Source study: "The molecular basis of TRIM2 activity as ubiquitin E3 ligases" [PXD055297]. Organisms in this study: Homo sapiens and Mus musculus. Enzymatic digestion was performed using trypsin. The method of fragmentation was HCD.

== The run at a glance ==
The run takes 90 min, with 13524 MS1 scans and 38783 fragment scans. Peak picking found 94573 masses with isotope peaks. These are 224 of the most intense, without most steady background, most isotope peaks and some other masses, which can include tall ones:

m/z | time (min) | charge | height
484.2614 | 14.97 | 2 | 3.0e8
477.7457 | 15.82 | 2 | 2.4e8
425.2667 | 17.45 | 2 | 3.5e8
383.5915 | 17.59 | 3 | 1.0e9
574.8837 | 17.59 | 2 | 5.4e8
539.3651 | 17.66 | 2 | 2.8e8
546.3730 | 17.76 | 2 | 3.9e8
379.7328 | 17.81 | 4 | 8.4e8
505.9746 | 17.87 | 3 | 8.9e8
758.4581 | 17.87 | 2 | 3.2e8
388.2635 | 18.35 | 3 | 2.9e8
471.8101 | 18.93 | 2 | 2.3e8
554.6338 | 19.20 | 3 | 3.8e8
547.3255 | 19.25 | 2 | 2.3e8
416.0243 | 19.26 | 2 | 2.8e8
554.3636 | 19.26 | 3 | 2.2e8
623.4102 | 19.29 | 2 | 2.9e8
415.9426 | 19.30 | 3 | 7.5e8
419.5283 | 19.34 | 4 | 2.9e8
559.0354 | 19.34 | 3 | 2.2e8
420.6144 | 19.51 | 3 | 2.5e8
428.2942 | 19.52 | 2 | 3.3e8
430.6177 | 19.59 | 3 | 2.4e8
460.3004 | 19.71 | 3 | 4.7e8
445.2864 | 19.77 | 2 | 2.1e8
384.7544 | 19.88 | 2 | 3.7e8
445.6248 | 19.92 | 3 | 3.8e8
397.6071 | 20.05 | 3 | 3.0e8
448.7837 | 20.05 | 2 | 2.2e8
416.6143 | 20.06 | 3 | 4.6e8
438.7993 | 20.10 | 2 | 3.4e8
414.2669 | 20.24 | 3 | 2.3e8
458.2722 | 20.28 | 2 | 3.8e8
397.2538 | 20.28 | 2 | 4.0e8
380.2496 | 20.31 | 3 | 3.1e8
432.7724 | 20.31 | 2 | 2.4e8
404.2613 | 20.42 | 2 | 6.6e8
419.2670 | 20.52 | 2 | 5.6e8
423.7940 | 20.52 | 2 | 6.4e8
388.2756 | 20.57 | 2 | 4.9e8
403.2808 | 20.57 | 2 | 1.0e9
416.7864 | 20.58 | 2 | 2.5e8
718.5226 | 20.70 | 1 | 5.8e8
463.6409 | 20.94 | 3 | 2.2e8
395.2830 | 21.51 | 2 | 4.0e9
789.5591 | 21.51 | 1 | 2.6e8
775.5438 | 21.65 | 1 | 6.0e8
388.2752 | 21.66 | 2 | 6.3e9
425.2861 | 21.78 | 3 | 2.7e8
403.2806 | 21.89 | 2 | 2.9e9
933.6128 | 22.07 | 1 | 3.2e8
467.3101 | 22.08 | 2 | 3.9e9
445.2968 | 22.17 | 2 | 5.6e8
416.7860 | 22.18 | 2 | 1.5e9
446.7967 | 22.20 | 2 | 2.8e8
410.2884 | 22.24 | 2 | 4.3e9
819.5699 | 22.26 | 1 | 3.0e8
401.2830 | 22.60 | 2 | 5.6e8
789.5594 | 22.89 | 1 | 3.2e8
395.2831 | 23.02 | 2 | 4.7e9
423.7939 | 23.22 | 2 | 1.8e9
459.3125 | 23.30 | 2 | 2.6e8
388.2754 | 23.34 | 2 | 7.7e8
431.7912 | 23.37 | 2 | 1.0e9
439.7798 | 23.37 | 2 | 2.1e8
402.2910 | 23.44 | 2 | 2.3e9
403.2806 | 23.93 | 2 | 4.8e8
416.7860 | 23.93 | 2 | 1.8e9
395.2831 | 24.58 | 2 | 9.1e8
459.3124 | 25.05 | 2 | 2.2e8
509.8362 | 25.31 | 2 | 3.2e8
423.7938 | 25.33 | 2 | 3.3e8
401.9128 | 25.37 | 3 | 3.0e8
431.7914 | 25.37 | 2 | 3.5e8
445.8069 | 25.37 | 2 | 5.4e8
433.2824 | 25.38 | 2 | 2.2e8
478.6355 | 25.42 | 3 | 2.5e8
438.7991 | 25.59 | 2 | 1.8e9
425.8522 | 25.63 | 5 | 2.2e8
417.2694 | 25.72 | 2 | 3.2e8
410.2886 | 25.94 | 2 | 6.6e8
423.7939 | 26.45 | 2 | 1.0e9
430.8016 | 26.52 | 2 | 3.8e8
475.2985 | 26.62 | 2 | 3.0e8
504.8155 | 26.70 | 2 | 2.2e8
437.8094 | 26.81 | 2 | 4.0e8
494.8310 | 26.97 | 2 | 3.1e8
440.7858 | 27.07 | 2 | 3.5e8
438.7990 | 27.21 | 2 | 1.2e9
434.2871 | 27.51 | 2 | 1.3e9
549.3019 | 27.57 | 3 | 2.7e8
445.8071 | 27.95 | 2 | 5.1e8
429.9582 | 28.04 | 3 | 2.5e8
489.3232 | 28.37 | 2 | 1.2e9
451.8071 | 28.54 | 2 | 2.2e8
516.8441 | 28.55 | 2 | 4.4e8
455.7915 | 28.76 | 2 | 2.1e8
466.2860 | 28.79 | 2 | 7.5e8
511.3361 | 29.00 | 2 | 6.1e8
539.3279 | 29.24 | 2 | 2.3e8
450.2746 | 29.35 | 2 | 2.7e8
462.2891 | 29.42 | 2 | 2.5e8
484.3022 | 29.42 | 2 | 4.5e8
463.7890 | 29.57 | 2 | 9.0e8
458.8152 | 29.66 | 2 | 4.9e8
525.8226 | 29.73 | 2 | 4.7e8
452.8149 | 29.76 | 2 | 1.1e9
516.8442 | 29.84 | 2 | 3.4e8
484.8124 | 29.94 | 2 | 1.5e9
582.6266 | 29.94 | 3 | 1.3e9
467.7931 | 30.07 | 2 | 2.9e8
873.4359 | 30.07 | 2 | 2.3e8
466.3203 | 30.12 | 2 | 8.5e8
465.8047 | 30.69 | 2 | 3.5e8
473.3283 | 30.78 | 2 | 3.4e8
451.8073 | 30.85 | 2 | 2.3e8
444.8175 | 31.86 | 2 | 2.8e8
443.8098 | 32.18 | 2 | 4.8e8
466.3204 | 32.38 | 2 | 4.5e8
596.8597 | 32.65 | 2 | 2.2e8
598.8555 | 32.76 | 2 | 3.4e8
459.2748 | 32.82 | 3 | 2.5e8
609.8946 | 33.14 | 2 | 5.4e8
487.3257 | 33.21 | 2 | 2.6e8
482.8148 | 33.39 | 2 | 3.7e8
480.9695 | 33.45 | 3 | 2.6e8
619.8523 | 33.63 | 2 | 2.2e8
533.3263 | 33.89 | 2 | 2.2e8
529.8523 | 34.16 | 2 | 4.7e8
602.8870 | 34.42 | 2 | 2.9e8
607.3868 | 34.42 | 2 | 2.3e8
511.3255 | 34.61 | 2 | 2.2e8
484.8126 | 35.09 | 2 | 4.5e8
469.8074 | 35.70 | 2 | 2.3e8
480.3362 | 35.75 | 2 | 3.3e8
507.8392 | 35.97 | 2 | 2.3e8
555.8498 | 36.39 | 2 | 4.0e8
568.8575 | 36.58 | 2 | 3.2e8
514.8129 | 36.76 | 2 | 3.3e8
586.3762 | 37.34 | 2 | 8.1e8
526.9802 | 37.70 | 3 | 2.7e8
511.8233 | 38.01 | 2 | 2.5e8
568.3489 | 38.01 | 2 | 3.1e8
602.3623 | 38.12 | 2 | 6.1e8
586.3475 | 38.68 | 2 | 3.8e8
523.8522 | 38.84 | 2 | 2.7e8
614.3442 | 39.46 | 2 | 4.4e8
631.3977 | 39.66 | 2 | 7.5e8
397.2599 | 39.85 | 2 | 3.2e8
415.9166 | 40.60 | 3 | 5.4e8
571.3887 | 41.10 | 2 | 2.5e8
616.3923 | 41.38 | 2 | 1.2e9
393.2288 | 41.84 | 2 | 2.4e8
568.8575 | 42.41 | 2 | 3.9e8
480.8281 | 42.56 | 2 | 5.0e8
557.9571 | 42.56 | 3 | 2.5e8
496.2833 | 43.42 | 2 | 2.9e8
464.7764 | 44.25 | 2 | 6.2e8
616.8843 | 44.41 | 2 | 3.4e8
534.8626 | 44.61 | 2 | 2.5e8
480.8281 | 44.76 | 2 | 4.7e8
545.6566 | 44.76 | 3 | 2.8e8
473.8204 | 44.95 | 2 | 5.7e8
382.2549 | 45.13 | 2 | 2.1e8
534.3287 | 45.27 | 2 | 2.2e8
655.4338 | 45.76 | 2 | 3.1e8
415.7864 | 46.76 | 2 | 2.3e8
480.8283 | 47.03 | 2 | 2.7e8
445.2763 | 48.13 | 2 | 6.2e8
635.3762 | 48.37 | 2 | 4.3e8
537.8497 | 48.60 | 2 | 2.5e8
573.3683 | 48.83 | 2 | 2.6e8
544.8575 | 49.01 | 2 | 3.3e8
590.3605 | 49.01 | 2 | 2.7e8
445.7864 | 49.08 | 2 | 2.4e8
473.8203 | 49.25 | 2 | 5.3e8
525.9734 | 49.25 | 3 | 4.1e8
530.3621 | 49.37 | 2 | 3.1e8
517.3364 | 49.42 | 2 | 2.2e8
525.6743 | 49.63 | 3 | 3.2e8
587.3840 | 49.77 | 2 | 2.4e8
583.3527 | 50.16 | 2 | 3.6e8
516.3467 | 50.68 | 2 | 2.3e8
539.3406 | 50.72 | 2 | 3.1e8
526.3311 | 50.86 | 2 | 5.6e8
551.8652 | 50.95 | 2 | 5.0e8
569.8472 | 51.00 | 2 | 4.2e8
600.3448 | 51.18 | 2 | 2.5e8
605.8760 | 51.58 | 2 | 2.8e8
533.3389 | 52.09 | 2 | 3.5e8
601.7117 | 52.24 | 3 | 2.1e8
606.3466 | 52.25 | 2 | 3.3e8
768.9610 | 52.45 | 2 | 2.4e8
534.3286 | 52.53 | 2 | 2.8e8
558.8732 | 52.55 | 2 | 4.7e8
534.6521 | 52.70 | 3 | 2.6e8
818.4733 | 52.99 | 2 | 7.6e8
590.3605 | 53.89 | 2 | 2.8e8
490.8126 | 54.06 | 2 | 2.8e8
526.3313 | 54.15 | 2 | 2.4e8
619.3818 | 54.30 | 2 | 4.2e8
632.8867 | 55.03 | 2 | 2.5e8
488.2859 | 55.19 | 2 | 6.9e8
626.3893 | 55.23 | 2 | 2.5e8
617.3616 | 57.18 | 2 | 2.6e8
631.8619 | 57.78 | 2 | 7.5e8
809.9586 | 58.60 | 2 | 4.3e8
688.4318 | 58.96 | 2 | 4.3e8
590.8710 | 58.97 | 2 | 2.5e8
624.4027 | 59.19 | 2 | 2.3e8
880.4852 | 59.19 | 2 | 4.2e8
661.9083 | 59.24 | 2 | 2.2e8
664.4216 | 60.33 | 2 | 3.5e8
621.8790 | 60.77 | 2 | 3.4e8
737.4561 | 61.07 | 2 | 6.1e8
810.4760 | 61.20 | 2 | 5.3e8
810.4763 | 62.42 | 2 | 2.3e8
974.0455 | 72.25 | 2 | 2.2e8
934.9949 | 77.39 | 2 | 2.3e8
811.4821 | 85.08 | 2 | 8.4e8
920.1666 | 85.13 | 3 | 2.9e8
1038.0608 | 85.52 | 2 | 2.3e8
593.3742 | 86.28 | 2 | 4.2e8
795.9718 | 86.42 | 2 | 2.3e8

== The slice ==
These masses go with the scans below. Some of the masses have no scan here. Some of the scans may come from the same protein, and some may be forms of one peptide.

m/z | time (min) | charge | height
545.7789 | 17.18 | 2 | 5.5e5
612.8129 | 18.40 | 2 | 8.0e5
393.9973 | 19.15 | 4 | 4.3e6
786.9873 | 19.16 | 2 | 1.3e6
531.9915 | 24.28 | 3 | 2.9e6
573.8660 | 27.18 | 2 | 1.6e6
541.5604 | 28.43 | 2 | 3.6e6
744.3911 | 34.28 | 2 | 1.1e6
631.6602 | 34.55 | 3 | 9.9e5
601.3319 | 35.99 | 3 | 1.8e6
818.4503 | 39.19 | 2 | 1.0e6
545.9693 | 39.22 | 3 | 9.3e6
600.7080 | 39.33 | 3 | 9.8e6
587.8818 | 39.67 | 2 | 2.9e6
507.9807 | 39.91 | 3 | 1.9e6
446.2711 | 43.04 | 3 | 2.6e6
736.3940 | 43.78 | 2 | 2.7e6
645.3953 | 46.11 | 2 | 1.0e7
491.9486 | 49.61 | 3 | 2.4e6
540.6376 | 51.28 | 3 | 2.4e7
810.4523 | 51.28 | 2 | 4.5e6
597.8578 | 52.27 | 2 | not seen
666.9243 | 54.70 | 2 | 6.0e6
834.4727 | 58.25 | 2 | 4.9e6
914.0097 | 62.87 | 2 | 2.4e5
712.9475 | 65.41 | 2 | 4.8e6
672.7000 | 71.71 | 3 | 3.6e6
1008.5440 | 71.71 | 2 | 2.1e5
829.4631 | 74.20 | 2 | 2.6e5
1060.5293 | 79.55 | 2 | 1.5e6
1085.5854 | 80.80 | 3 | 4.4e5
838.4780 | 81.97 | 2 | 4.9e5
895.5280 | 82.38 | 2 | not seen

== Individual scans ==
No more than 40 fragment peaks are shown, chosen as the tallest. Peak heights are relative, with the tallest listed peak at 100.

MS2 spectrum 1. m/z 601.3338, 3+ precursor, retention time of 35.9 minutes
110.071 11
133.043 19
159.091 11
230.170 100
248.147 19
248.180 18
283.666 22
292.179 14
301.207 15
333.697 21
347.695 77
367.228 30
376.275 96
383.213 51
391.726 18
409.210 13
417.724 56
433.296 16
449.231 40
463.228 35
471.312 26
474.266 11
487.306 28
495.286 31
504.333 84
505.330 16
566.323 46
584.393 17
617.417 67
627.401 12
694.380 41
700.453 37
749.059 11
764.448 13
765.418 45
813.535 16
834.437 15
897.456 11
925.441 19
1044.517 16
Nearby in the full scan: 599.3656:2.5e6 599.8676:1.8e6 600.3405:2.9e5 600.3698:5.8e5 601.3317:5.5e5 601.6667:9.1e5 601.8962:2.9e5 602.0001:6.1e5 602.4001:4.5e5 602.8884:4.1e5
Possible sequences:
1. [TMT6plex]-HQAQAC[Carbamidomethyl]LM[Oxidation]LQK[TMT6plex] [very high, 99%]
Protein: Myb-binding protein 1A (Mybbp1a, Q7TPV4)
Fragment assignments:
m/z 110.071: immonium H
m/z 133.043: immonium C(cam)
m/z 230.170: cleaved tag
m/z 248.147: b2^2
m/z 283.666: b3^2
m/z 347.695: b4^2
m/z 367.228: b1
m/z 376.275: y1
m/z 383.213: b5^2
m/z 463.228: b6^2
m/z 487.306: y2-17
m/z 495.286: b2
m/z 504.333: y2
m/z 566.323: b3
m/z 617.417: y3
m/z 694.380: b4
m/z 700.453: y4-64
m/z 764.448: y4
m/z 765.418: b5
m/z 813.535: y5-64
m/z 897.456: a6
m/z 925.441: b6

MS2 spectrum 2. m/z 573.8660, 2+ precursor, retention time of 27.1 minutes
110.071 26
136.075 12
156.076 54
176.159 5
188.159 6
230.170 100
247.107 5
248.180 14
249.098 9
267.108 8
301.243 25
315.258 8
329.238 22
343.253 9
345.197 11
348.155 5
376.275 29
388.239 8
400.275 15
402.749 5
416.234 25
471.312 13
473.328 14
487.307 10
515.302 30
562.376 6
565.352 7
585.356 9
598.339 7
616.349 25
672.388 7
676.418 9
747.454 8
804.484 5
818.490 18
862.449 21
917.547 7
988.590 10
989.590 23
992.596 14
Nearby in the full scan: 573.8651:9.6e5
Possible sequences:
1. [TMT6plex]-VAANSVK[TMT6plex] [very high, 99%]
Protein: Myb-binding protein 1A (Mybbp1a, Q7TPV4)
Fragment assignments:
m/z 230.170: cleaved tag
m/z 301.243: a1
m/z 329.238: b1
m/z 376.275: y1
m/z 400.275: b2
m/z 471.312: b3
m/z 562.376: y3
m/z 565.352: prec-17^2
m/z 585.356: b4
m/z 672.388: b5
m/z 676.418: y4
m/z 747.454: y5
m/z 818.490: y6

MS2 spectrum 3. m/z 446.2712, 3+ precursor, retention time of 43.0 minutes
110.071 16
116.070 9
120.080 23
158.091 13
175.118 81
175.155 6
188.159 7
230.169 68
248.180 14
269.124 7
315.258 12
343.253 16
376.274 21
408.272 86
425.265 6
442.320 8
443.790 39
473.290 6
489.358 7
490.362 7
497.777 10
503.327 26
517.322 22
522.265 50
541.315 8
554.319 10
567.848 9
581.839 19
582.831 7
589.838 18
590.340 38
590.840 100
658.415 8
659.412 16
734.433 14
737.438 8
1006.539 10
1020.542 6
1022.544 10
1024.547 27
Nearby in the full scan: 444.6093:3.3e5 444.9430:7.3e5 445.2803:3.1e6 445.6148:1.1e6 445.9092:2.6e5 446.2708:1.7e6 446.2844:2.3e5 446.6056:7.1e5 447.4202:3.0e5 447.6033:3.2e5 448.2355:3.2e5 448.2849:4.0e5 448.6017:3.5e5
Possible sequences:
1. [TMT6plex]-IK[TMT6plex]DAFER [very high, 98%]
Protein: 6-phosphogluconate dehydrogenase, decarboxylating (Pgd, Q9DCD0)
Fragment assignments:
m/z 120.080: immonium F
m/z 158.091: y1-17
m/z 175.118: y1
m/z 230.169: cleaved tag
m/z 315.258: a1
m/z 343.253: b1
m/z 408.272: b3^2
m/z 443.790: b4^2
m/z 473.290: int K[TMT6plex]D
m/z 497.777: y6^2
m/z 517.322: b5^2
m/z 522.265: y4
m/z 581.839: b6^2

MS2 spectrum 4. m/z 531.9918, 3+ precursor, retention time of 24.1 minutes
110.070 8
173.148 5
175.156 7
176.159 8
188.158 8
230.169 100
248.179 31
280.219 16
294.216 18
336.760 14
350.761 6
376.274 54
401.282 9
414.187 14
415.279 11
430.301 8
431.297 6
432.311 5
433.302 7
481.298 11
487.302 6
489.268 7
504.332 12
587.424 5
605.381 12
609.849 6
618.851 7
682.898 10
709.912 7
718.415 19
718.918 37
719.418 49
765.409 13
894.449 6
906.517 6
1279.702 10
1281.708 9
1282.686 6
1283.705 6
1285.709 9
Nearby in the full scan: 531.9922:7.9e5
Possible sequences:
1. [TMT6plex]-K[TMT6plex]IEC[Carbamidomethyl]TQK[TMT6plex] [very high, 99%]
Protein: Semaphorin-4C (Sema4c, Q64151)
Fragment assignments:
m/z 230.169: cleaved tag
m/z 294.216: b1^2
m/z 350.761: b2^2
m/z 376.274: y1
m/z 415.279: b3^2
m/z 487.302: y2-17
m/z 504.332: y2
m/z 587.424: b1
m/z 605.381: y3
m/z 609.849: b6^2
m/z 765.409: y4
m/z 894.449: y5

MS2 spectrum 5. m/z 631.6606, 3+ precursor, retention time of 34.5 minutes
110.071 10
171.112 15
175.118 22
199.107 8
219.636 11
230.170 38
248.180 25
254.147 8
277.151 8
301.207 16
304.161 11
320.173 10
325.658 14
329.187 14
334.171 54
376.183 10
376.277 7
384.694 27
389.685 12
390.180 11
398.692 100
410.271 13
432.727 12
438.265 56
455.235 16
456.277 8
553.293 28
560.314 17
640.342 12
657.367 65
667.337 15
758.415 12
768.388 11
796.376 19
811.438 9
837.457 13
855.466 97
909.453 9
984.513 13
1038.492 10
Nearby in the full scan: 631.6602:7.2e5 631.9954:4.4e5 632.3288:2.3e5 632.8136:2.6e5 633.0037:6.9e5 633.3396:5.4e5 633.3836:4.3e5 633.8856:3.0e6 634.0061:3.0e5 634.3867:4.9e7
Possible sequences:
1. [TMT6plex]-AHN[Deamidated]NELEPTPGNTLR [very high, 98%]
Protein: DNA-directed RNA polymerase II subunit RPB1 (Polr2a, P08775)
Fragment assignments:
m/z 110.071: immonium H
m/z 171.112: int PT-28
m/z 175.118: y1
m/z 199.107: int PT
m/z 219.636: b2^2
m/z 230.170: cleaved tag
m/z 277.151: b3^2
m/z 301.207: b1
m/z 325.658: b4-17^2
m/z 329.187: y6^2
m/z 334.171: b4^2
m/z 389.685: b5-18^2
m/z 390.180: b5-17^2
m/z 398.692: b5^2
m/z 410.271: a2
m/z 438.265: b2
m/z 455.235: b6^2
m/z 553.293: b3
m/z 560.314: y5
m/z 640.342: y6-17
m/z 657.367: y6
m/z 667.337: b4
m/z 758.415: y7
m/z 796.376: b5
m/z 837.457: y8-18
m/z 855.466: y8
m/z 909.453: b6
m/z 984.513: y9

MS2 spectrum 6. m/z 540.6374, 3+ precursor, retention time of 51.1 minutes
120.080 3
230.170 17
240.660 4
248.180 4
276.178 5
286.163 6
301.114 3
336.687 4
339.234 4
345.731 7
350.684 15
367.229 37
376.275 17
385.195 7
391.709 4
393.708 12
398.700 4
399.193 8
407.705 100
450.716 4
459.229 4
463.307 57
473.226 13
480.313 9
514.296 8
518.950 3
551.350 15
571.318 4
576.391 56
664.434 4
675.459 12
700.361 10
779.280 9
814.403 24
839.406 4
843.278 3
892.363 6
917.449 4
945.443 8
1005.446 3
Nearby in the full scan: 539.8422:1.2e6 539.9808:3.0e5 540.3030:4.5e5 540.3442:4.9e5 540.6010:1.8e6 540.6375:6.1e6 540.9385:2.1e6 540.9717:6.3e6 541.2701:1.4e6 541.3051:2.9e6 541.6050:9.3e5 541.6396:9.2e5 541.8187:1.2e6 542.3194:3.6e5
Possible sequences:
1. [TMT6plex]-HFGENMVISK[TMT6plex] [very high, 99%]
Protein: Myb-binding protein 1A (Mybbp1a, Q7TPV4)
Fragment assignments:
m/z 120.080: immonium F
m/z 230.170: cleaved tag
m/z 286.163: b3^2
m/z 301.114: int GEN
m/z 339.234: a1
m/z 350.684: b4^2
m/z 367.229: b1
m/z 376.275: y1
m/z 398.700: b5-18^2
m/z 399.193: b5-17^2
m/z 407.705: b5^2
m/z 463.307: y2
m/z 473.226: b6^2
m/z 514.296: b2
m/z 571.318: b3
m/z 576.391: y3
m/z 675.459: y4
m/z 700.361: b4
m/z 814.403: b5
m/z 917.449: a6
m/z 945.443: b6

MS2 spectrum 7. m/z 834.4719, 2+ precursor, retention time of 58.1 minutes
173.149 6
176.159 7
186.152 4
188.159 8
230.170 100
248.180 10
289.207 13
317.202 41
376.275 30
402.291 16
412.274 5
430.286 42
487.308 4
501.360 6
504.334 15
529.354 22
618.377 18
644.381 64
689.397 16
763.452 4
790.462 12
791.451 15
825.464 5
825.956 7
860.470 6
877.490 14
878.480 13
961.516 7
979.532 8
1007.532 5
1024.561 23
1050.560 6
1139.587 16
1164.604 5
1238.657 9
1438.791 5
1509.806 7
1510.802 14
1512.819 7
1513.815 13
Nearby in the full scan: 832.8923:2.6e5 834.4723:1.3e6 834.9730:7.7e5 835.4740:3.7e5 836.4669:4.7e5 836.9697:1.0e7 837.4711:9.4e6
Possible sequences:
1. [TMT6plex]-SLVDFSTANQK[TMT6plex] [very high, 99%]
Protein: Myb-binding protein 1A (Mybbp1a, Q7TPV4)
Fragment assignments:
m/z 230.170: cleaved tag
m/z 289.207: a1
m/z 317.202: b1
m/z 376.275: y1
m/z 402.291: a2
m/z 412.274: b2-18
m/z 430.286: b2
m/z 487.308: y2-17
m/z 501.360: a3
m/z 504.334: y2
m/z 529.354: b3
m/z 618.377: y3
m/z 644.381: b4
m/z 763.452: a5
m/z 790.462: y5
m/z 791.451: b5
m/z 825.464: prec-18^2
m/z 825.956: prec-17^2
m/z 860.470: b6-18
m/z 877.490: y6
m/z 878.480: b6
m/z 961.516: b7-18
m/z 979.532: b7
m/z 1007.532: y7-17
m/z 1024.561: y7
m/z 1050.560: b8
m/z 1139.587: y8
m/z 1164.604: b9
m/z 1238.657: y9

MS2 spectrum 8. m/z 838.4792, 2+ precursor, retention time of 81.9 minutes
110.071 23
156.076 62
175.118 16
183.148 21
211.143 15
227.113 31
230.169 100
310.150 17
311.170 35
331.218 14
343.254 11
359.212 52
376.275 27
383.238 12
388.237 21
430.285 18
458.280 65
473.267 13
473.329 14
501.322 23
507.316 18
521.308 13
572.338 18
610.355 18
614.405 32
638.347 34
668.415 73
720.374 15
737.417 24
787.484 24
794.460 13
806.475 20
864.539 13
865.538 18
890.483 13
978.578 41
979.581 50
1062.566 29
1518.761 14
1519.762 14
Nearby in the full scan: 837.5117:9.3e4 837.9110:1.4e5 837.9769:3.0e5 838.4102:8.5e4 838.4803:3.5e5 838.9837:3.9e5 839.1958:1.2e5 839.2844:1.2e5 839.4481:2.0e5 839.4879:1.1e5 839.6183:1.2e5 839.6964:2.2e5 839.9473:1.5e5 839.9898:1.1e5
Possible sequences: not identified

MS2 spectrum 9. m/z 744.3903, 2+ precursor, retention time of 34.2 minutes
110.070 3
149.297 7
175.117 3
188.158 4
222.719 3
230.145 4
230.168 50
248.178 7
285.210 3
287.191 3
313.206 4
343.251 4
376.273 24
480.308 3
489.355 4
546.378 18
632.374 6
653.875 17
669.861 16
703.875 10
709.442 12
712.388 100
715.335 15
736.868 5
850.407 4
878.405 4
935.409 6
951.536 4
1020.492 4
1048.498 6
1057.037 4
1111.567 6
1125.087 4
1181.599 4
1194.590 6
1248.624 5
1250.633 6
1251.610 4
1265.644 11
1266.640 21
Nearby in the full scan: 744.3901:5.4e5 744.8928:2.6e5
Possible sequences:
1. [TMT6plex]-M[Oxidation]C[Carbamidomethyl]NQYGIK[TMT6plex] [very high, 99%]
Protein: Semaphorin-4C (Sema4c, Q64151)
Fragment assignments:
m/z 230.168: cleaved tag
m/z 376.273: y1
m/z 489.355: y2
m/z 546.378: y3
m/z 709.442: y4
m/z 712.388: prec-64^2
m/z 715.335: b4-64
m/z 951.536: y6
m/z 1048.498: b7-64
m/z 1111.567: y7

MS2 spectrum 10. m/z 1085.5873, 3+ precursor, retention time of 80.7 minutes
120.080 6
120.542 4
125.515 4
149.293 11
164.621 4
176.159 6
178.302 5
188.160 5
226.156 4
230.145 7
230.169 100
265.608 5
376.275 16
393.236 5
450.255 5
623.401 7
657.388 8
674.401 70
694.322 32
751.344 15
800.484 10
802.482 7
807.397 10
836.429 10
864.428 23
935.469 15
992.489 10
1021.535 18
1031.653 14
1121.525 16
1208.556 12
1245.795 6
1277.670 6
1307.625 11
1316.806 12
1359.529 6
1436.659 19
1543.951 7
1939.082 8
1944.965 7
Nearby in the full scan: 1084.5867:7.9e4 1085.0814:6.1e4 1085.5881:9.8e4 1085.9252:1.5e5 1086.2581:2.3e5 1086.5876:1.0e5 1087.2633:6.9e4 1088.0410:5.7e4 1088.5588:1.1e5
Possible sequences:
1. [TMT6plex]-YGEDGLAGESVEFQNLATLK[TMT6plex]PSNK[TMT6plex] [very high, 99%]
Protein: DNA-directed RNA polymerase II subunit RPB1 (Polr2a, P08775)
Fragment assignments:
m/z 120.080: immonium F
m/z 230.169: cleaved tag
m/z 376.275: y1
m/z 393.236: b1
m/z 450.255: b2
m/z 623.401: y7^2
m/z 657.388: y4-17
m/z 674.401: y4
m/z 694.322: b4
m/z 751.344: b5
m/z 836.429: a6
m/z 864.428: b6
m/z 935.469: b7
m/z 992.489: b8
m/z 1031.653: y5
m/z 1121.525: b9
m/z 1208.556: b10
m/z 1245.795: y7
m/z 1307.625: b11
m/z 1316.806: y8
m/z 1436.659: b12
m/z 1543.951: y10

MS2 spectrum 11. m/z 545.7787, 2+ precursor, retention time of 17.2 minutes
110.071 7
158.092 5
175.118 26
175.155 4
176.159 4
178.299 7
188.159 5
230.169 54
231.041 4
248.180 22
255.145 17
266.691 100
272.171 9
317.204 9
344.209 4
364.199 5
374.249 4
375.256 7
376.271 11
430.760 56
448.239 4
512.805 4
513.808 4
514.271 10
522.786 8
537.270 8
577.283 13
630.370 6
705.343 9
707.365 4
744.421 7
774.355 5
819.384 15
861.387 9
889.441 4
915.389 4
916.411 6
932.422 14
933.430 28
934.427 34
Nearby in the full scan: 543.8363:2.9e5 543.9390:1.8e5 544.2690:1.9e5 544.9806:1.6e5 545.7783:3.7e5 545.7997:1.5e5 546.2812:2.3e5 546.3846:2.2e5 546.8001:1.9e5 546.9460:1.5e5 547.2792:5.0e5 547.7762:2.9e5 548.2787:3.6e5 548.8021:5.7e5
Possible sequences:
1. [TMT6plex]-SMEQNPR [very high, 99%]
Protein: Myb-binding protein 1A (Mybbp1a, Q7TPV4)
Fragment assignments:
m/z 158.092: y1-17
m/z 175.118: y1
m/z 230.169: cleaved tag
m/z 255.145: y2-17
m/z 272.171: y2
m/z 317.204: b1
m/z 448.239: b2
m/z 514.271: y4
m/z 577.283: b3
m/z 705.343: b4
m/z 774.355: y6
m/z 819.384: b5

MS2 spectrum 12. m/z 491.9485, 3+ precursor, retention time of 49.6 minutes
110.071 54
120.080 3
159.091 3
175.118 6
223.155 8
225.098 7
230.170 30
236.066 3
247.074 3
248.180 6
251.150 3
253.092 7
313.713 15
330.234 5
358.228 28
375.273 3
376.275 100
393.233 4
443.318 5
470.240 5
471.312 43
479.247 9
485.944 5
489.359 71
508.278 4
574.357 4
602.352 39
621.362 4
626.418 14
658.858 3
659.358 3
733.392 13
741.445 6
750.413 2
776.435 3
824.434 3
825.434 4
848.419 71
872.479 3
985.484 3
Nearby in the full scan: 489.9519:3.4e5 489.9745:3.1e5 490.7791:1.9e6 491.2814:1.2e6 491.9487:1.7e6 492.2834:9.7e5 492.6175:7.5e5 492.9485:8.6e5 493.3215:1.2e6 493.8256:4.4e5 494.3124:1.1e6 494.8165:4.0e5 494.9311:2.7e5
Possible sequences:
1. [TMT6plex]-QLMMDHIK[TMT6plex] [very high, 99%]
Protein: Zinc finger protein 532 (Zfp532, S4R2I9)
Fragment assignments:
m/z 110.071: immonium H
m/z 223.155: int HI-28
m/z 225.098: int DH-28
m/z 230.170: cleaved tag
m/z 247.074: int MD
m/z 251.150: int HI
m/z 253.092: int DH
m/z 313.713: y3^2
m/z 330.234: a1
m/z 358.228: b1
m/z 376.275: y1
m/z 443.318: a2
m/z 471.312: b2
m/z 485.944: prec-18^3
m/z 489.359: y2
m/z 574.357: a3
m/z 602.352: b3
m/z 626.418: y3
m/z 733.392: b4
m/z 741.445: y4
m/z 848.419: b5
m/z 872.479: y5
m/z 985.484: b6

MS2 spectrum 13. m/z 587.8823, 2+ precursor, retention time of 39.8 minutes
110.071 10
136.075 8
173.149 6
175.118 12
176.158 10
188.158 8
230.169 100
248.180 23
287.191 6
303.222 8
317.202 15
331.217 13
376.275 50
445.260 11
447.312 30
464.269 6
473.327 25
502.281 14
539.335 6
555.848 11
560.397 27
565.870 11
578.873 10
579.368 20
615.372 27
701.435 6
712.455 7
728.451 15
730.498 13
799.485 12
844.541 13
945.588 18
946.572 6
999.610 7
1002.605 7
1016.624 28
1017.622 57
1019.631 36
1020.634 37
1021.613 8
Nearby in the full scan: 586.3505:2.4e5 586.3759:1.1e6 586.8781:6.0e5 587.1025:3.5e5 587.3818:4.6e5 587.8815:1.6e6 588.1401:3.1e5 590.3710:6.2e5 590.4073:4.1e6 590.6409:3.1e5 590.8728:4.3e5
Possible sequences:
1. [TMT6plex]-TNGIIAK[TMT6plex] [very high, 99%]
Protein: Glycerol-3-phosphate acyltransferase 4 (Gpat4, Q8K2C8)
Fragment assignments:
m/z 230.169: cleaved tag
m/z 303.222: a1
m/z 331.217: b1
m/z 376.275: y1
m/z 445.260: b2
m/z 447.312: y2
m/z 502.281: b3
m/z 560.397: y3
m/z 578.873: prec-18^2
m/z 579.368: prec-17^2
m/z 728.451: b5
m/z 730.498: y5
m/z 799.485: b6
m/z 844.541: y6

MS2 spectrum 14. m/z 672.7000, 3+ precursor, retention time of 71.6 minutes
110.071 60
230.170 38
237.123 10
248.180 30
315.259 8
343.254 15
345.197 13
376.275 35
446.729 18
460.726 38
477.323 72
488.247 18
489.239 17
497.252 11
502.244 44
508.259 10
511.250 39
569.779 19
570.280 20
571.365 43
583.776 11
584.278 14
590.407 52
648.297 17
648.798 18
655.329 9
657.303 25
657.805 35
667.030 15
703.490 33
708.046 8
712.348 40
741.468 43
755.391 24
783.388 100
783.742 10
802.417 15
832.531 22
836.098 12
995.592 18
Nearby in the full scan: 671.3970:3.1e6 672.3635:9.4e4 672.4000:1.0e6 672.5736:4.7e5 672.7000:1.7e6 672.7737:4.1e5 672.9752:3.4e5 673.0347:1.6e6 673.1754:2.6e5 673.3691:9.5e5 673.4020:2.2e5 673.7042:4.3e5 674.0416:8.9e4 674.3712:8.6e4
Possible sequences:
1. [TMT6plex]-DYFGAHTYELLTK[TMT6plex] [very high, 99%]
Protein: 6-phosphogluconate dehydrogenase, decarboxylating (Pgd, Q9DCD0)
Fragment assignments:
m/z 110.071: immonium H
m/z 230.170: cleaved tag
m/z 345.197: b1
m/z 376.275: y1
m/z 460.726: b6^2
m/z 477.323: y2
m/z 502.244: b7-18^2
m/z 508.259: b2
m/z 511.250: b7^2
m/z 583.776: b8-18^2
m/z 584.278: b8-18^2 M+1
m/z 590.407: y3
m/z 648.297: b9-18^2
m/z 648.798: b9-18^2 M+1
m/z 655.329: b3
m/z 657.303: b9^2
m/z 657.805: b9^2 M+1
m/z 703.490: y4
m/z 712.348: b4
m/z 755.391: a5
m/z 783.388: b5
m/z 832.531: y5
m/z 995.592: y6

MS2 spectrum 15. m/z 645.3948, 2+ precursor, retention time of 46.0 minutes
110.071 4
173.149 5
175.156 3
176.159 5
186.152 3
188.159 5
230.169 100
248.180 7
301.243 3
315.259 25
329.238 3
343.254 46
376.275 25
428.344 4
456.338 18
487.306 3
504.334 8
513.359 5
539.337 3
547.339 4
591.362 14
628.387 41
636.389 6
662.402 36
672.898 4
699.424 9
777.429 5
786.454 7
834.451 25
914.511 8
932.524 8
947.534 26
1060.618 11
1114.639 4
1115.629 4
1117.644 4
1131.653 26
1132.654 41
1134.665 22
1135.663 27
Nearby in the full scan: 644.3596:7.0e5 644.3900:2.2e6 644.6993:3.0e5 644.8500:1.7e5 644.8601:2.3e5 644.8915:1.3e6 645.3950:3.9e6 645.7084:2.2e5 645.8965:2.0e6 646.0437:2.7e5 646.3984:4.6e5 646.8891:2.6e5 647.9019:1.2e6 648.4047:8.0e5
Possible sequences:
1. [TMT6plex]-LLGDASQK[TMT6plex] [very high, 99%]
Protein: mRNA-decapping enzyme 1A (Dcp1a, Q91YD3)
Fragment assignments:
m/z 230.169: cleaved tag
m/z 315.259: a1
m/z 343.254: b1
m/z 376.275: y1
m/z 428.344: a2
m/z 456.338: b2
m/z 487.306: y2-17
m/z 504.334: y2
m/z 513.359: b3
m/z 591.362: y3
m/z 628.387: b4
m/z 636.389: prec-18^2
m/z 662.402: y4
m/z 699.424: b5
m/z 777.429: y5
m/z 786.454: b6
m/z 834.451: y6
m/z 914.511: b7
m/z 947.534: y7

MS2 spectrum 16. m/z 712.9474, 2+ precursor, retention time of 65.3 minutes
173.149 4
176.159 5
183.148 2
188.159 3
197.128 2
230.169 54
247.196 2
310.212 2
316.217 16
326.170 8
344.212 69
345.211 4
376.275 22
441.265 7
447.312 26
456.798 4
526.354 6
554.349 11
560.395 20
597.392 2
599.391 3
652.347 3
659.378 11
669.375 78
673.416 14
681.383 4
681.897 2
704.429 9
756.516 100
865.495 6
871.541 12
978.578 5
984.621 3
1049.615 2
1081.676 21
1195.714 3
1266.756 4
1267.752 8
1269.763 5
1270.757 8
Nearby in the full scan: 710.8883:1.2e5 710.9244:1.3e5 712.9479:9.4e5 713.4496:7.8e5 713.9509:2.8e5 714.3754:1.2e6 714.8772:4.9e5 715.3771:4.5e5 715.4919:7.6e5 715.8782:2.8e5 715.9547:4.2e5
Possible sequences:
1. [TMT6plex]-NPLDPVLAK[TMT6plex] [very high, 99%]
Protein: Leucine-rich repeat-containing protein 59 (Lrrc59, Q922Q8)
Fragment assignments:
m/z 197.128: int PV
m/z 230.169: cleaved tag
m/z 310.212: int PVL
m/z 316.217: a1
m/z 326.170: int PLD
m/z 344.212: b1
m/z 376.275: y1
m/z 441.265: b2
m/z 447.312: y2
m/z 526.354: a3
m/z 554.349: b3
m/z 560.395: y3
m/z 652.347: b4-17
m/z 669.375: b4
m/z 704.429: prec-17^2
m/z 756.516: y5
m/z 865.495: b6
m/z 871.541: y6
m/z 978.578: b7
m/z 984.621: y7
m/z 1049.615: b8
m/z 1081.676: y8

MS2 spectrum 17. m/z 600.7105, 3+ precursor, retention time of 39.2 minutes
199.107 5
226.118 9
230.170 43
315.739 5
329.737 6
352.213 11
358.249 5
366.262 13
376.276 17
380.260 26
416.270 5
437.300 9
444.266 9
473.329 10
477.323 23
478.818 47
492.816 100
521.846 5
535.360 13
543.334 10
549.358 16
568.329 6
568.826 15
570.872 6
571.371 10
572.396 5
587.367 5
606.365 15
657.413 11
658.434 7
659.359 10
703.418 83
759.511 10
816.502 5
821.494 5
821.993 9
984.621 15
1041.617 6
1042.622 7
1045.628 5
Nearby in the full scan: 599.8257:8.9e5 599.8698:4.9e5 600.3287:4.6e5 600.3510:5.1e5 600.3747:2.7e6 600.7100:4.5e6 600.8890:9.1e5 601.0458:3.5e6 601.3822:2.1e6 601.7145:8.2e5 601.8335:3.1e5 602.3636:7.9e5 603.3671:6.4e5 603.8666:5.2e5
Possible sequences:
1. [TMT6plex]-K[TMT6plex]ATPQIPETK[TMT6plex] [very high, 99%]
Protein: Myb-binding protein 1A (Mybbp1a, Q7TPV4)
Fragment assignments:
m/z 199.107: int TP
m/z 226.118: int PQ
m/z 230.170: cleaved tag
m/z 329.737: b2^2
m/z 352.213: y4^2
m/z 376.276: y1
m/z 380.260: b3^2
m/z 477.323: y2
m/z 492.816: b5^2
m/z 549.358: b6^2
m/z 606.365: y3
m/z 703.418: y4
m/z 759.511: b3
m/z 816.502: y5
m/z 984.621: b5
m/z 1041.617: y7
m/z 1042.622: y7 M+1

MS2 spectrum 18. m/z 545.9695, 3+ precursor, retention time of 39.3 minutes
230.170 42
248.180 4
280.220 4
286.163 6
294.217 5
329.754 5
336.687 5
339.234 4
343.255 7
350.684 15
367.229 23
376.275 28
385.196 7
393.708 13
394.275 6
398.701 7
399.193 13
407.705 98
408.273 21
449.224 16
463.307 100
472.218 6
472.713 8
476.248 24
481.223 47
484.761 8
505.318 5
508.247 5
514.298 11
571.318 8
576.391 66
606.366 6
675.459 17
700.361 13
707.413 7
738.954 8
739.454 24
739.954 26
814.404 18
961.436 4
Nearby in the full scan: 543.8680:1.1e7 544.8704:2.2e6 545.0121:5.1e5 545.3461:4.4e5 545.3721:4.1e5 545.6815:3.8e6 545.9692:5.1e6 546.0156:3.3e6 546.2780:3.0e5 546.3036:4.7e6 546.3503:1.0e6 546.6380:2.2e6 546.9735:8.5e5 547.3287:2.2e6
Compared with scan 6, the neutral mass is about 16.00 Da heavier. Recurring here: scan 6's b4, b4^2, b5, b5^2, y1, y2, y3 and y4. Moved by the same mass, divided by the ion's charge: that scan's b6 to 961.436, b6^2 to 481.223.
Possible sequences:
1. [TMT6plex]-HFGENM[Oxidation]VISK[TMT6plex] [very high, 99%]
Protein: Myb-binding protein 1A (Mybbp1a, Q7TPV4)
Fragment assignments:
m/z 230.170: cleaved tag
m/z 286.163: b3^2
m/z 339.234: a1
m/z 350.684: b4^2
m/z 367.229: b1
m/z 376.275: y1
m/z 398.701: b5-18^2
m/z 399.193: b5-17^2
m/z 407.705: b5^2
m/z 463.307: y2
m/z 472.218: b6-18^2
m/z 472.713: b6-17^2
m/z 481.223: b6^2
m/z 514.298: b2
m/z 571.318: b3
m/z 576.391: y3
m/z 675.459: y4
m/z 700.361: b4
m/z 814.404: b5
m/z 961.436: b6

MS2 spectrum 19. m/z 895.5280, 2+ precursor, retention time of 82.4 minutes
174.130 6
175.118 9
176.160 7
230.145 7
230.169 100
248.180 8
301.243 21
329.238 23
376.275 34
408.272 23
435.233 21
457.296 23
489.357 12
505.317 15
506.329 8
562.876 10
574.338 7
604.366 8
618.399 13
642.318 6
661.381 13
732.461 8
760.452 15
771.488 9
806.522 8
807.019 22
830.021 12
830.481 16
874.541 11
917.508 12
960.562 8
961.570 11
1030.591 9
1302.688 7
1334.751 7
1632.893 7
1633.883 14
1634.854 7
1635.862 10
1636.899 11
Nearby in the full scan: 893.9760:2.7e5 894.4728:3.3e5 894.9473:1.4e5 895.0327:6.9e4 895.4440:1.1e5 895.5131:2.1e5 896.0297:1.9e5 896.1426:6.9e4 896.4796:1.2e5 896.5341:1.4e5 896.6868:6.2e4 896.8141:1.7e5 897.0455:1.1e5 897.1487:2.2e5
Possible sequences:
1. [TMT6plex]-VQFGVLSPDELK[TMT6plex] [very high, 99%]
Protein: DNA-directed RNA polymerase II subunit RPB1 (Polr2a, P08775)
Fragment assignments:
m/z 230.169: cleaved tag
m/z 301.243: a1
m/z 329.238: b1
m/z 376.275: y1
m/z 457.296: b2
m/z 489.357: y2
m/z 604.366: b3
m/z 618.399: y3
m/z 661.381: b4
m/z 732.461: a5
m/z 760.452: b5
m/z 830.481: y5
m/z 917.508: y6
m/z 960.562: b7
m/z 1030.591: y7

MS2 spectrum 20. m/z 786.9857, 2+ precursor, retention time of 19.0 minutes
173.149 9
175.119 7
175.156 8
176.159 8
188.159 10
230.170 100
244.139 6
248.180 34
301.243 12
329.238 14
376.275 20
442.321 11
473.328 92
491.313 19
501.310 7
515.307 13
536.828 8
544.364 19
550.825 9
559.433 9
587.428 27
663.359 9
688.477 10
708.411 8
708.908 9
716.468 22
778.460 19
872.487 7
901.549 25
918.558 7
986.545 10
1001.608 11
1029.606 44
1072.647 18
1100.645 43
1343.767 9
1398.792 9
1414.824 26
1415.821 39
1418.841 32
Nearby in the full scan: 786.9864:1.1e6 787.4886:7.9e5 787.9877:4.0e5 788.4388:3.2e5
Possible sequences:
1. [TMT6plex]-K[TMT6plex]EANQAPK[TMT6plex] [very high, 99%]
Protein: Leucine-rich repeat-containing protein 59 (Lrrc59, Q922Q8)
Fragment assignments:
m/z 230.170: cleaved tag
m/z 376.275: y1
m/z 473.328: y2
m/z 515.307: b5^2
m/z 544.364: y3
m/z 550.825: b6^2
m/z 559.433: a1
m/z 587.428: b1
m/z 688.477: a2
m/z 716.468: b2
m/z 901.549: b4
m/z 986.545: y7
m/z 1001.608: a5
m/z 1029.606: b5
m/z 1072.647: a6
m/z 1100.645: b6

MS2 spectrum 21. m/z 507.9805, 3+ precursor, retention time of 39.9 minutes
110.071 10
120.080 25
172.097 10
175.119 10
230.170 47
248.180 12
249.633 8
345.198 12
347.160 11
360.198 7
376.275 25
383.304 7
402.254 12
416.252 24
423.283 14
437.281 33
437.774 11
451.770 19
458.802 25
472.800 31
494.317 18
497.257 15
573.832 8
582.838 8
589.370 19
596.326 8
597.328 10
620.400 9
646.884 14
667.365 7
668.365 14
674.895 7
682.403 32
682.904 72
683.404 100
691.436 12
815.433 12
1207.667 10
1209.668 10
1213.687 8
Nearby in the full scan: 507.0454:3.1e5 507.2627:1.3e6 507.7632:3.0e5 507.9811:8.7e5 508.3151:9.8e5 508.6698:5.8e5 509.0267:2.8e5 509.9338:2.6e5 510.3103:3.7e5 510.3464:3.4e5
Possible sequences:
1. [TMT6plex]-DK[TMT6plex]EALMK[TMT6plex] [very high, 98%]
Protein: Myb-binding protein 1A (Mybbp1a, Q7TPV4)
Fragment assignments:
m/z 230.170: cleaved tag
m/z 345.198: b1
m/z 376.275: y1
m/z 416.252: b3^2
m/z 451.770: b4^2
m/z 573.832: b6^2
m/z 589.370: y6^2
m/z 620.400: y3
m/z 691.436: y4

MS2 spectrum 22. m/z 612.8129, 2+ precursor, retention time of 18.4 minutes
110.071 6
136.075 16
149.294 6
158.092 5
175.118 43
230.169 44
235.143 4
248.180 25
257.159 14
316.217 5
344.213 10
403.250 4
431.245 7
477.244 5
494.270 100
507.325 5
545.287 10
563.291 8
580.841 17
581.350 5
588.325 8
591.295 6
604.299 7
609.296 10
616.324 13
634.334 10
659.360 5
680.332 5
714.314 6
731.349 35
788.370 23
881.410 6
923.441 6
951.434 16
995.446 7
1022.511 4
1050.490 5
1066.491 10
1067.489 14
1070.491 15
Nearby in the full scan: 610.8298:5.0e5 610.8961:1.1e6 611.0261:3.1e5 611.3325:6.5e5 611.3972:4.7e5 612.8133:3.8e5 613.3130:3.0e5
Possible sequences:
1. [TMT6plex]-NSNAN[Deamidated]GYVR [very high, 99%]
Protein: Semaphorin-4C (Sema4c, Q64151)
Fragment assignments:
m/z 136.075: immonium Y
m/z 158.092: y1-17
m/z 175.118: y1
m/z 230.169: cleaved tag
m/z 257.159: y2-17
m/z 316.217: a1
m/z 344.213: b1
m/z 403.250: a2
m/z 431.245: b2
m/z 477.244: y4-17
m/z 494.270: y4
m/z 545.287: b3
m/z 588.325: a4
m/z 604.299: prec-17^2
m/z 609.296: y5
m/z 616.324: b4
m/z 680.332: y6
m/z 731.349: b5
m/z 788.370: b6
m/z 881.410: y8
m/z 923.441: a7
m/z 951.434: b7

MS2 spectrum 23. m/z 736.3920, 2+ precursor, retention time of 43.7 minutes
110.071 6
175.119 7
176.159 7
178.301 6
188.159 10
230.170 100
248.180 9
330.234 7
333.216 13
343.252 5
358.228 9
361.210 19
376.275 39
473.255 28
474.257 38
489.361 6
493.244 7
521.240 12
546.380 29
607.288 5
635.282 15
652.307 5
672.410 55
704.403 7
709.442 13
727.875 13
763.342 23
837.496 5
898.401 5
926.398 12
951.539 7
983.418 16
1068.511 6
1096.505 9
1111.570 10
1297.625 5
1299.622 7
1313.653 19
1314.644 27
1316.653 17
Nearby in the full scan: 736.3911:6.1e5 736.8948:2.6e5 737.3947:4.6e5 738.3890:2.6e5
Relative to scan 9, the neutral mass is about 16.00 Da lighter. Recurring here: scan 9's y1, y2, y3, y4, y6 and y7.
Possible sequences:
1. [TMT6plex]-MC[Carbamidomethyl]NQYGIK[TMT6plex] [very high, 99%]
Protein: Semaphorin-4C (Sema4c, Q64151)
Fragment assignments:
m/z 230.170: cleaved tag
m/z 333.216: a1
m/z 361.210: b1
m/z 376.275: y1
m/z 489.361: y2
m/z 493.244: a2
m/z 521.240: b2
m/z 546.380: y3
m/z 607.288: a3
m/z 635.282: b3
m/z 709.442: y4
m/z 727.875: prec-17^2
m/z 763.342: b4
m/z 837.496: y5
m/z 926.398: b5
m/z 951.539: y6
m/z 983.418: b6
m/z 1068.511: a7
m/z 1096.505: b7
m/z 1111.570: y7

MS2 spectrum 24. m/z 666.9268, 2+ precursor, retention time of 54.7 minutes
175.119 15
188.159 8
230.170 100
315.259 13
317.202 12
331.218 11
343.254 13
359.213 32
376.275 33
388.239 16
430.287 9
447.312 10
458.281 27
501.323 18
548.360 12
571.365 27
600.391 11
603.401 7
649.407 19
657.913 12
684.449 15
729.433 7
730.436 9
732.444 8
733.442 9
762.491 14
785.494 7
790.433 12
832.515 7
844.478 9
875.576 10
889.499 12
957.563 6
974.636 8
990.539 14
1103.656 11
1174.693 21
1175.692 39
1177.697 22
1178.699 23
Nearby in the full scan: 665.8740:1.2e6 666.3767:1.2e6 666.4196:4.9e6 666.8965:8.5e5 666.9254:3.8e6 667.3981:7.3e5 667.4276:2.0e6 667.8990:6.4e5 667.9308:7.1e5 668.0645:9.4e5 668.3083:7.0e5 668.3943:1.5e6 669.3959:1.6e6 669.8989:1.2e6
Possible sequences:
1. [TMT6plex]-EVLLTTAK[TMT6plex] [very high, 99%]
Protein: Diacylglycerol kinase zeta (Dgkz, Q80UP3)
Fragment assignments:
m/z 230.170: cleaved tag
m/z 331.218: a1
m/z 359.213: b1
m/z 376.275: y1
m/z 430.287: a2
m/z 447.312: y2
m/z 458.281: b2
m/z 548.360: y3
m/z 571.365: b3
m/z 649.407: y4
m/z 684.449: b4
m/z 762.491: y5
m/z 785.494: b5
m/z 875.576: y6
m/z 974.636: y7

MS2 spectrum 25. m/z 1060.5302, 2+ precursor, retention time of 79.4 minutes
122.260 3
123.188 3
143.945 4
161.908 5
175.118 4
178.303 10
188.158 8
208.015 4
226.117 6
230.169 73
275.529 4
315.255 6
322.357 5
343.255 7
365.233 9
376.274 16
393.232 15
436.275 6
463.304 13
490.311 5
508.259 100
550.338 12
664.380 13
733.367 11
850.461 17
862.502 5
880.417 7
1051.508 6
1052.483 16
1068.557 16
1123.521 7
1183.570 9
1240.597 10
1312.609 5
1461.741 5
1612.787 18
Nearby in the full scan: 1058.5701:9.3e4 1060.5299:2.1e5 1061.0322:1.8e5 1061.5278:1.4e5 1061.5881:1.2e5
Possible sequences:
1. [TMT6plex]-YDPQFGDAFWNSSK[TMT6plex] [very high, 99%]
Protein: Glycerol-3-phosphate acyltransferase 4 (Gpat4, Q8K2C8)
Fragment assignments:
m/z 226.117: int PQ
m/z 230.169: cleaved tag
m/z 365.233: a1
m/z 376.274: y1
m/z 393.232: b1
m/z 463.304: y2
m/z 508.259: b2
m/z 550.338: y3
m/z 664.380: y4
m/z 733.367: b4
m/z 850.461: y5
m/z 1051.508: prec-18^2
m/z 1052.483: b7
m/z 1068.557: y7
m/z 1123.521: b8
m/z 1612.787: y12

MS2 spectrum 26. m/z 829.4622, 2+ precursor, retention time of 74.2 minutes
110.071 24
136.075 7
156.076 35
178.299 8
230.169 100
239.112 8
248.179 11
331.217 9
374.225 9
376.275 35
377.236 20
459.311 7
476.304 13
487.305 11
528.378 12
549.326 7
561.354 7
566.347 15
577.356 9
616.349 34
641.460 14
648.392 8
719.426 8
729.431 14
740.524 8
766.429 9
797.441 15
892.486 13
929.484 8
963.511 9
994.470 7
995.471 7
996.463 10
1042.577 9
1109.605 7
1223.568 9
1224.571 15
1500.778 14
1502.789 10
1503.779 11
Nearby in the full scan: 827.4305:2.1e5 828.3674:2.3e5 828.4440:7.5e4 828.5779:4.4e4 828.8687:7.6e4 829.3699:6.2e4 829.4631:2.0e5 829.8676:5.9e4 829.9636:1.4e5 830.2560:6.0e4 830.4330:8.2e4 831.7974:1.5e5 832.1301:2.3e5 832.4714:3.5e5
Possible sequences:
1. [TMT6plex]-SGLELYAEW[Trp->Kynurenin]K[TMT6plex] [high, 90%]
Protein: DNA-directed RNA polymerase II subunit RPB1 (Polr2a, P08775)
Fragment assignments:
m/z 136.075: immonium Y
m/z 230.169: cleaved tag
m/z 374.225: b2
m/z 376.275: y1
m/z 459.311: a3
m/z 487.305: b3
m/z 549.326: y2-17
m/z 566.347: y2
m/z 616.349: b4
m/z 729.431: b5
m/z 766.429: y4
m/z 892.486: b6
m/z 929.484: y5
m/z 1042.577: y6

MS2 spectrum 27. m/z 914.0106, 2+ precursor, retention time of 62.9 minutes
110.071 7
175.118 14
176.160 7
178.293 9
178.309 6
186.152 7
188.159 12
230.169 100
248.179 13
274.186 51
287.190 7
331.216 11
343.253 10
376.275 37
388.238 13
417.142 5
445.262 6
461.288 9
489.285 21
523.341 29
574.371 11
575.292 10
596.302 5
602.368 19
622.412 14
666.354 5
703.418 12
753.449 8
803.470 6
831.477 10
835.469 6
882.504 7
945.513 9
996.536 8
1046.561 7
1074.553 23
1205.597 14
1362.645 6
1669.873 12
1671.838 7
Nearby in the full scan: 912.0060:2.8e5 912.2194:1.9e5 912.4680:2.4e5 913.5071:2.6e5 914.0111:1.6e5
Possible sequences:
1. [TMT6plex]-TGTLTQNEMVFK[TMT6plex] [very high, 99%]
Protein: Probable phospholipid-transporting ATPase IIA (Atp9a, O70228) (or a close relative)
Fragment assignments:
m/z 230.169: cleaved tag
m/z 331.216: b1
m/z 376.275: y1
m/z 388.238: b2
m/z 461.288: a3
m/z 489.285: b3
m/z 523.341: y2
m/z 574.371: a4
m/z 602.368: b4
m/z 622.412: y3
m/z 703.418: b5
m/z 753.449: y4
m/z 831.477: b6
m/z 945.513: b7
m/z 996.536: y6
m/z 1046.561: a8
m/z 1074.553: b8
m/z 1205.597: b9

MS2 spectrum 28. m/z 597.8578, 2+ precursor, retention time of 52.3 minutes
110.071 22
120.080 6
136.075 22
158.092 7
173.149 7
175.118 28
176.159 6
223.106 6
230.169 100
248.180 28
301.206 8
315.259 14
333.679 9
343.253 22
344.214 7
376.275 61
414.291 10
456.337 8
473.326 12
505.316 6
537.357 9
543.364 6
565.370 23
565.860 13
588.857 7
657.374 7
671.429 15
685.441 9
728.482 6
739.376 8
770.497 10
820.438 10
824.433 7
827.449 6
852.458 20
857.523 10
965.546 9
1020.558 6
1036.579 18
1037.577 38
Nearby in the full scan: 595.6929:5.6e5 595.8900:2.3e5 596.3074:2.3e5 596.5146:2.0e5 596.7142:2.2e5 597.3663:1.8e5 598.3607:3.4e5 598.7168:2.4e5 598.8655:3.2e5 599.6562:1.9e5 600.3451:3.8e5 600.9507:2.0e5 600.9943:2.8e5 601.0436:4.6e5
Possible sequences:
1. [TMT6plex]-ILSQVSYR [very high, 99%]
Protein: cGMP-inhibited 3',5'-cyclic phosphodiesterase 3A (Pde3a, Q9Z0X4)
Fragment assignments:
m/z 136.075: immonium Y
m/z 158.092: y1-17
m/z 175.118: y1
m/z 230.169: cleaved tag
m/z 315.259: a1
m/z 343.253: b1
m/z 456.337: b2
m/z 543.364: b3
m/z 588.857: prec-18^2
m/z 671.429: b4
m/z 739.376: y6
m/z 770.497: b5
m/z 852.458: y7
m/z 857.523: b6

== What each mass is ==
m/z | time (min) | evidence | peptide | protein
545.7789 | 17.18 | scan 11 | [TMT6plex]-SMEQNPR | Mybbp1a
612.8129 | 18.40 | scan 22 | [TMT6plex]-NSNAN[Deamidated]GYVR | Sema4c
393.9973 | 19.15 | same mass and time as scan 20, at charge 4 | [TMT6plex]-K[TMT6plex]EANQAPK[TMT6plex] | Lrrc59
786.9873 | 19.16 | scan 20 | [TMT6plex]-K[TMT6plex]EANQAPK[TMT6plex] | Lrrc59
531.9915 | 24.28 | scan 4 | [TMT6plex]-K[TMT6plex]IEC[Carbamidomethyl]TQK[TMT6plex] | Sema4c
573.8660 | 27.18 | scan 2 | [TMT6plex]-VAANSVK[TMT6plex] | Mybbp1a
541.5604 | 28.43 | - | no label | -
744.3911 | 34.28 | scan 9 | [TMT6plex]-M[Oxidation]C[Carbamidomethyl]NQYGIK[TMT6plex] | Sema4c
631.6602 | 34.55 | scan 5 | [TMT6plex]-AHN[Deamidated]NELEPTPGNTLR | Polr2a
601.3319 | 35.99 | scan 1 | [TMT6plex]-HQAQAC[Carbamidomethyl]LM[Oxidation]LQK[TMT6plex] | Mybbp1a
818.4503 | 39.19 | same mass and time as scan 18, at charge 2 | [TMT6plex]-HFGENM[Oxidation]VISK[TMT6plex] | Mybbp1a
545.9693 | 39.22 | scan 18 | [TMT6plex]-HFGENM[Oxidation]VISK[TMT6plex] | Mybbp1a
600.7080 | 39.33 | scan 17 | [TMT6plex]-K[TMT6plex]ATPQIPETK[TMT6plex] | Mybbp1a
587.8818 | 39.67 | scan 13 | [TMT6plex]-TNGIIAK[TMT6plex] | Gpat4
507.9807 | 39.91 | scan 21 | [TMT6plex]-DK[TMT6plex]EALMK[TMT6plex] | Mybbp1a
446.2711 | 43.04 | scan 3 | [TMT6plex]-IK[TMT6plex]DAFER | Pgd
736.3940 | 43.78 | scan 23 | [TMT6plex]-MC[Carbamidomethyl]NQYGIK[TMT6plex] | Sema4c
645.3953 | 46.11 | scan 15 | [TMT6plex]-LLGDASQK[TMT6plex] | Dcp1a
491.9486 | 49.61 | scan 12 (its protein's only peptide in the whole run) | [TMT6plex]-QLMMDHIK[TMT6plex] | Zfp532 (rests on one peptide)
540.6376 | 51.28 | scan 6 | [TMT6plex]-HFGENMVISK[TMT6plex] | Mybbp1a
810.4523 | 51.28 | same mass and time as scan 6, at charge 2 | [TMT6plex]-HFGENMVISK[TMT6plex] | Mybbp1a
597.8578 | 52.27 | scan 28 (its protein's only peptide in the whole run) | [TMT6plex]-ILSQVSYR | Pde3a (rests on one peptide)
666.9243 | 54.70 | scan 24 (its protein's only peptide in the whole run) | [TMT6plex]-EVLLTTAK[TMT6plex] | Dgkz (rests on one peptide)
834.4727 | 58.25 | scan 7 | [TMT6plex]-SLVDFSTANQK[TMT6plex] | Mybbp1a
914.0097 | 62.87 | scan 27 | [TMT6plex]-TGTLTQNEMVFK[TMT6plex] | Atp9a (or a close relative)
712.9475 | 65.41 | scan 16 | [TMT6plex]-NPLDPVLAK[TMT6plex] | Lrrc59
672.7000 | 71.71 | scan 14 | [TMT6plex]-DYFGAHTYELLTK[TMT6plex] | Pgd
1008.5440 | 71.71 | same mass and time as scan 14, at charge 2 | [TMT6plex]-DYFGAHTYELLTK[TMT6plex] | Pgd
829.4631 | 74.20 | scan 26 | [TMT6plex]-SGLELYAEW[Trp->Kynurenin]K[TMT6plex] | Polr2a
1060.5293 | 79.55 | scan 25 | [TMT6plex]-YDPQFGDAFWNSSK[TMT6plex] | Gpat4
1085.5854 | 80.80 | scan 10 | [TMT6plex]-YGEDGLAGESVEFQNLATLK[TMT6plex]PSNK[TMT6plex] | Polr2a
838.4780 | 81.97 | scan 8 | no label | -
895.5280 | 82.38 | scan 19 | [TMT6plex]-VQFGVLSPDELK[TMT6plex] | Polr2a

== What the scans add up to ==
- Scans 1, 2, 6, 7, 11, 17, 18 and 21: 7 peptides of Myb-binding protein 1A (Mybbp1a, Q7TPV4). These scans cover residues 150-156, 251-257, 330-339, 419-429, 487-496, 625-631 and 1023-1033 of its 1344 residues.
- Scans 3 and 14: 2 peptides of 6-phosphogluconate dehydrogenase, decarboxylating (Pgd, Q9DCD0). These scans cover residues 376-382 and 448-460 of its 483 residues.
- Scans 4, 9, 22 and 23: 3 peptides of Semaphorin-4C (Sema4c, Q64151). These scans cover residues 96-102, 550-557 and 784-792 of its 834 residues.
- Scans 5, 10, 19 and 26: 4 peptides of DNA-directed RNA polymerase II subunit RPB1 (Polr2a, P08775). These scans cover residues 21-32, 194-203, 720-734 and 891-914 of its 1970 residues.
- Scans 13 and 25: 2 peptides of Glycerol-3-phosphate acyltransferase 4 (Gpat4, Q8K2C8). These scans cover residues 77-83 and 352-365 of its 456 residues.
- Scans 16 and 20: 2 peptides of Leucine-rich repeat-containing protein 59 (Lrrc59, Q922Q8). These scans cover residues 118-126 and 219-226 of its 307 residues.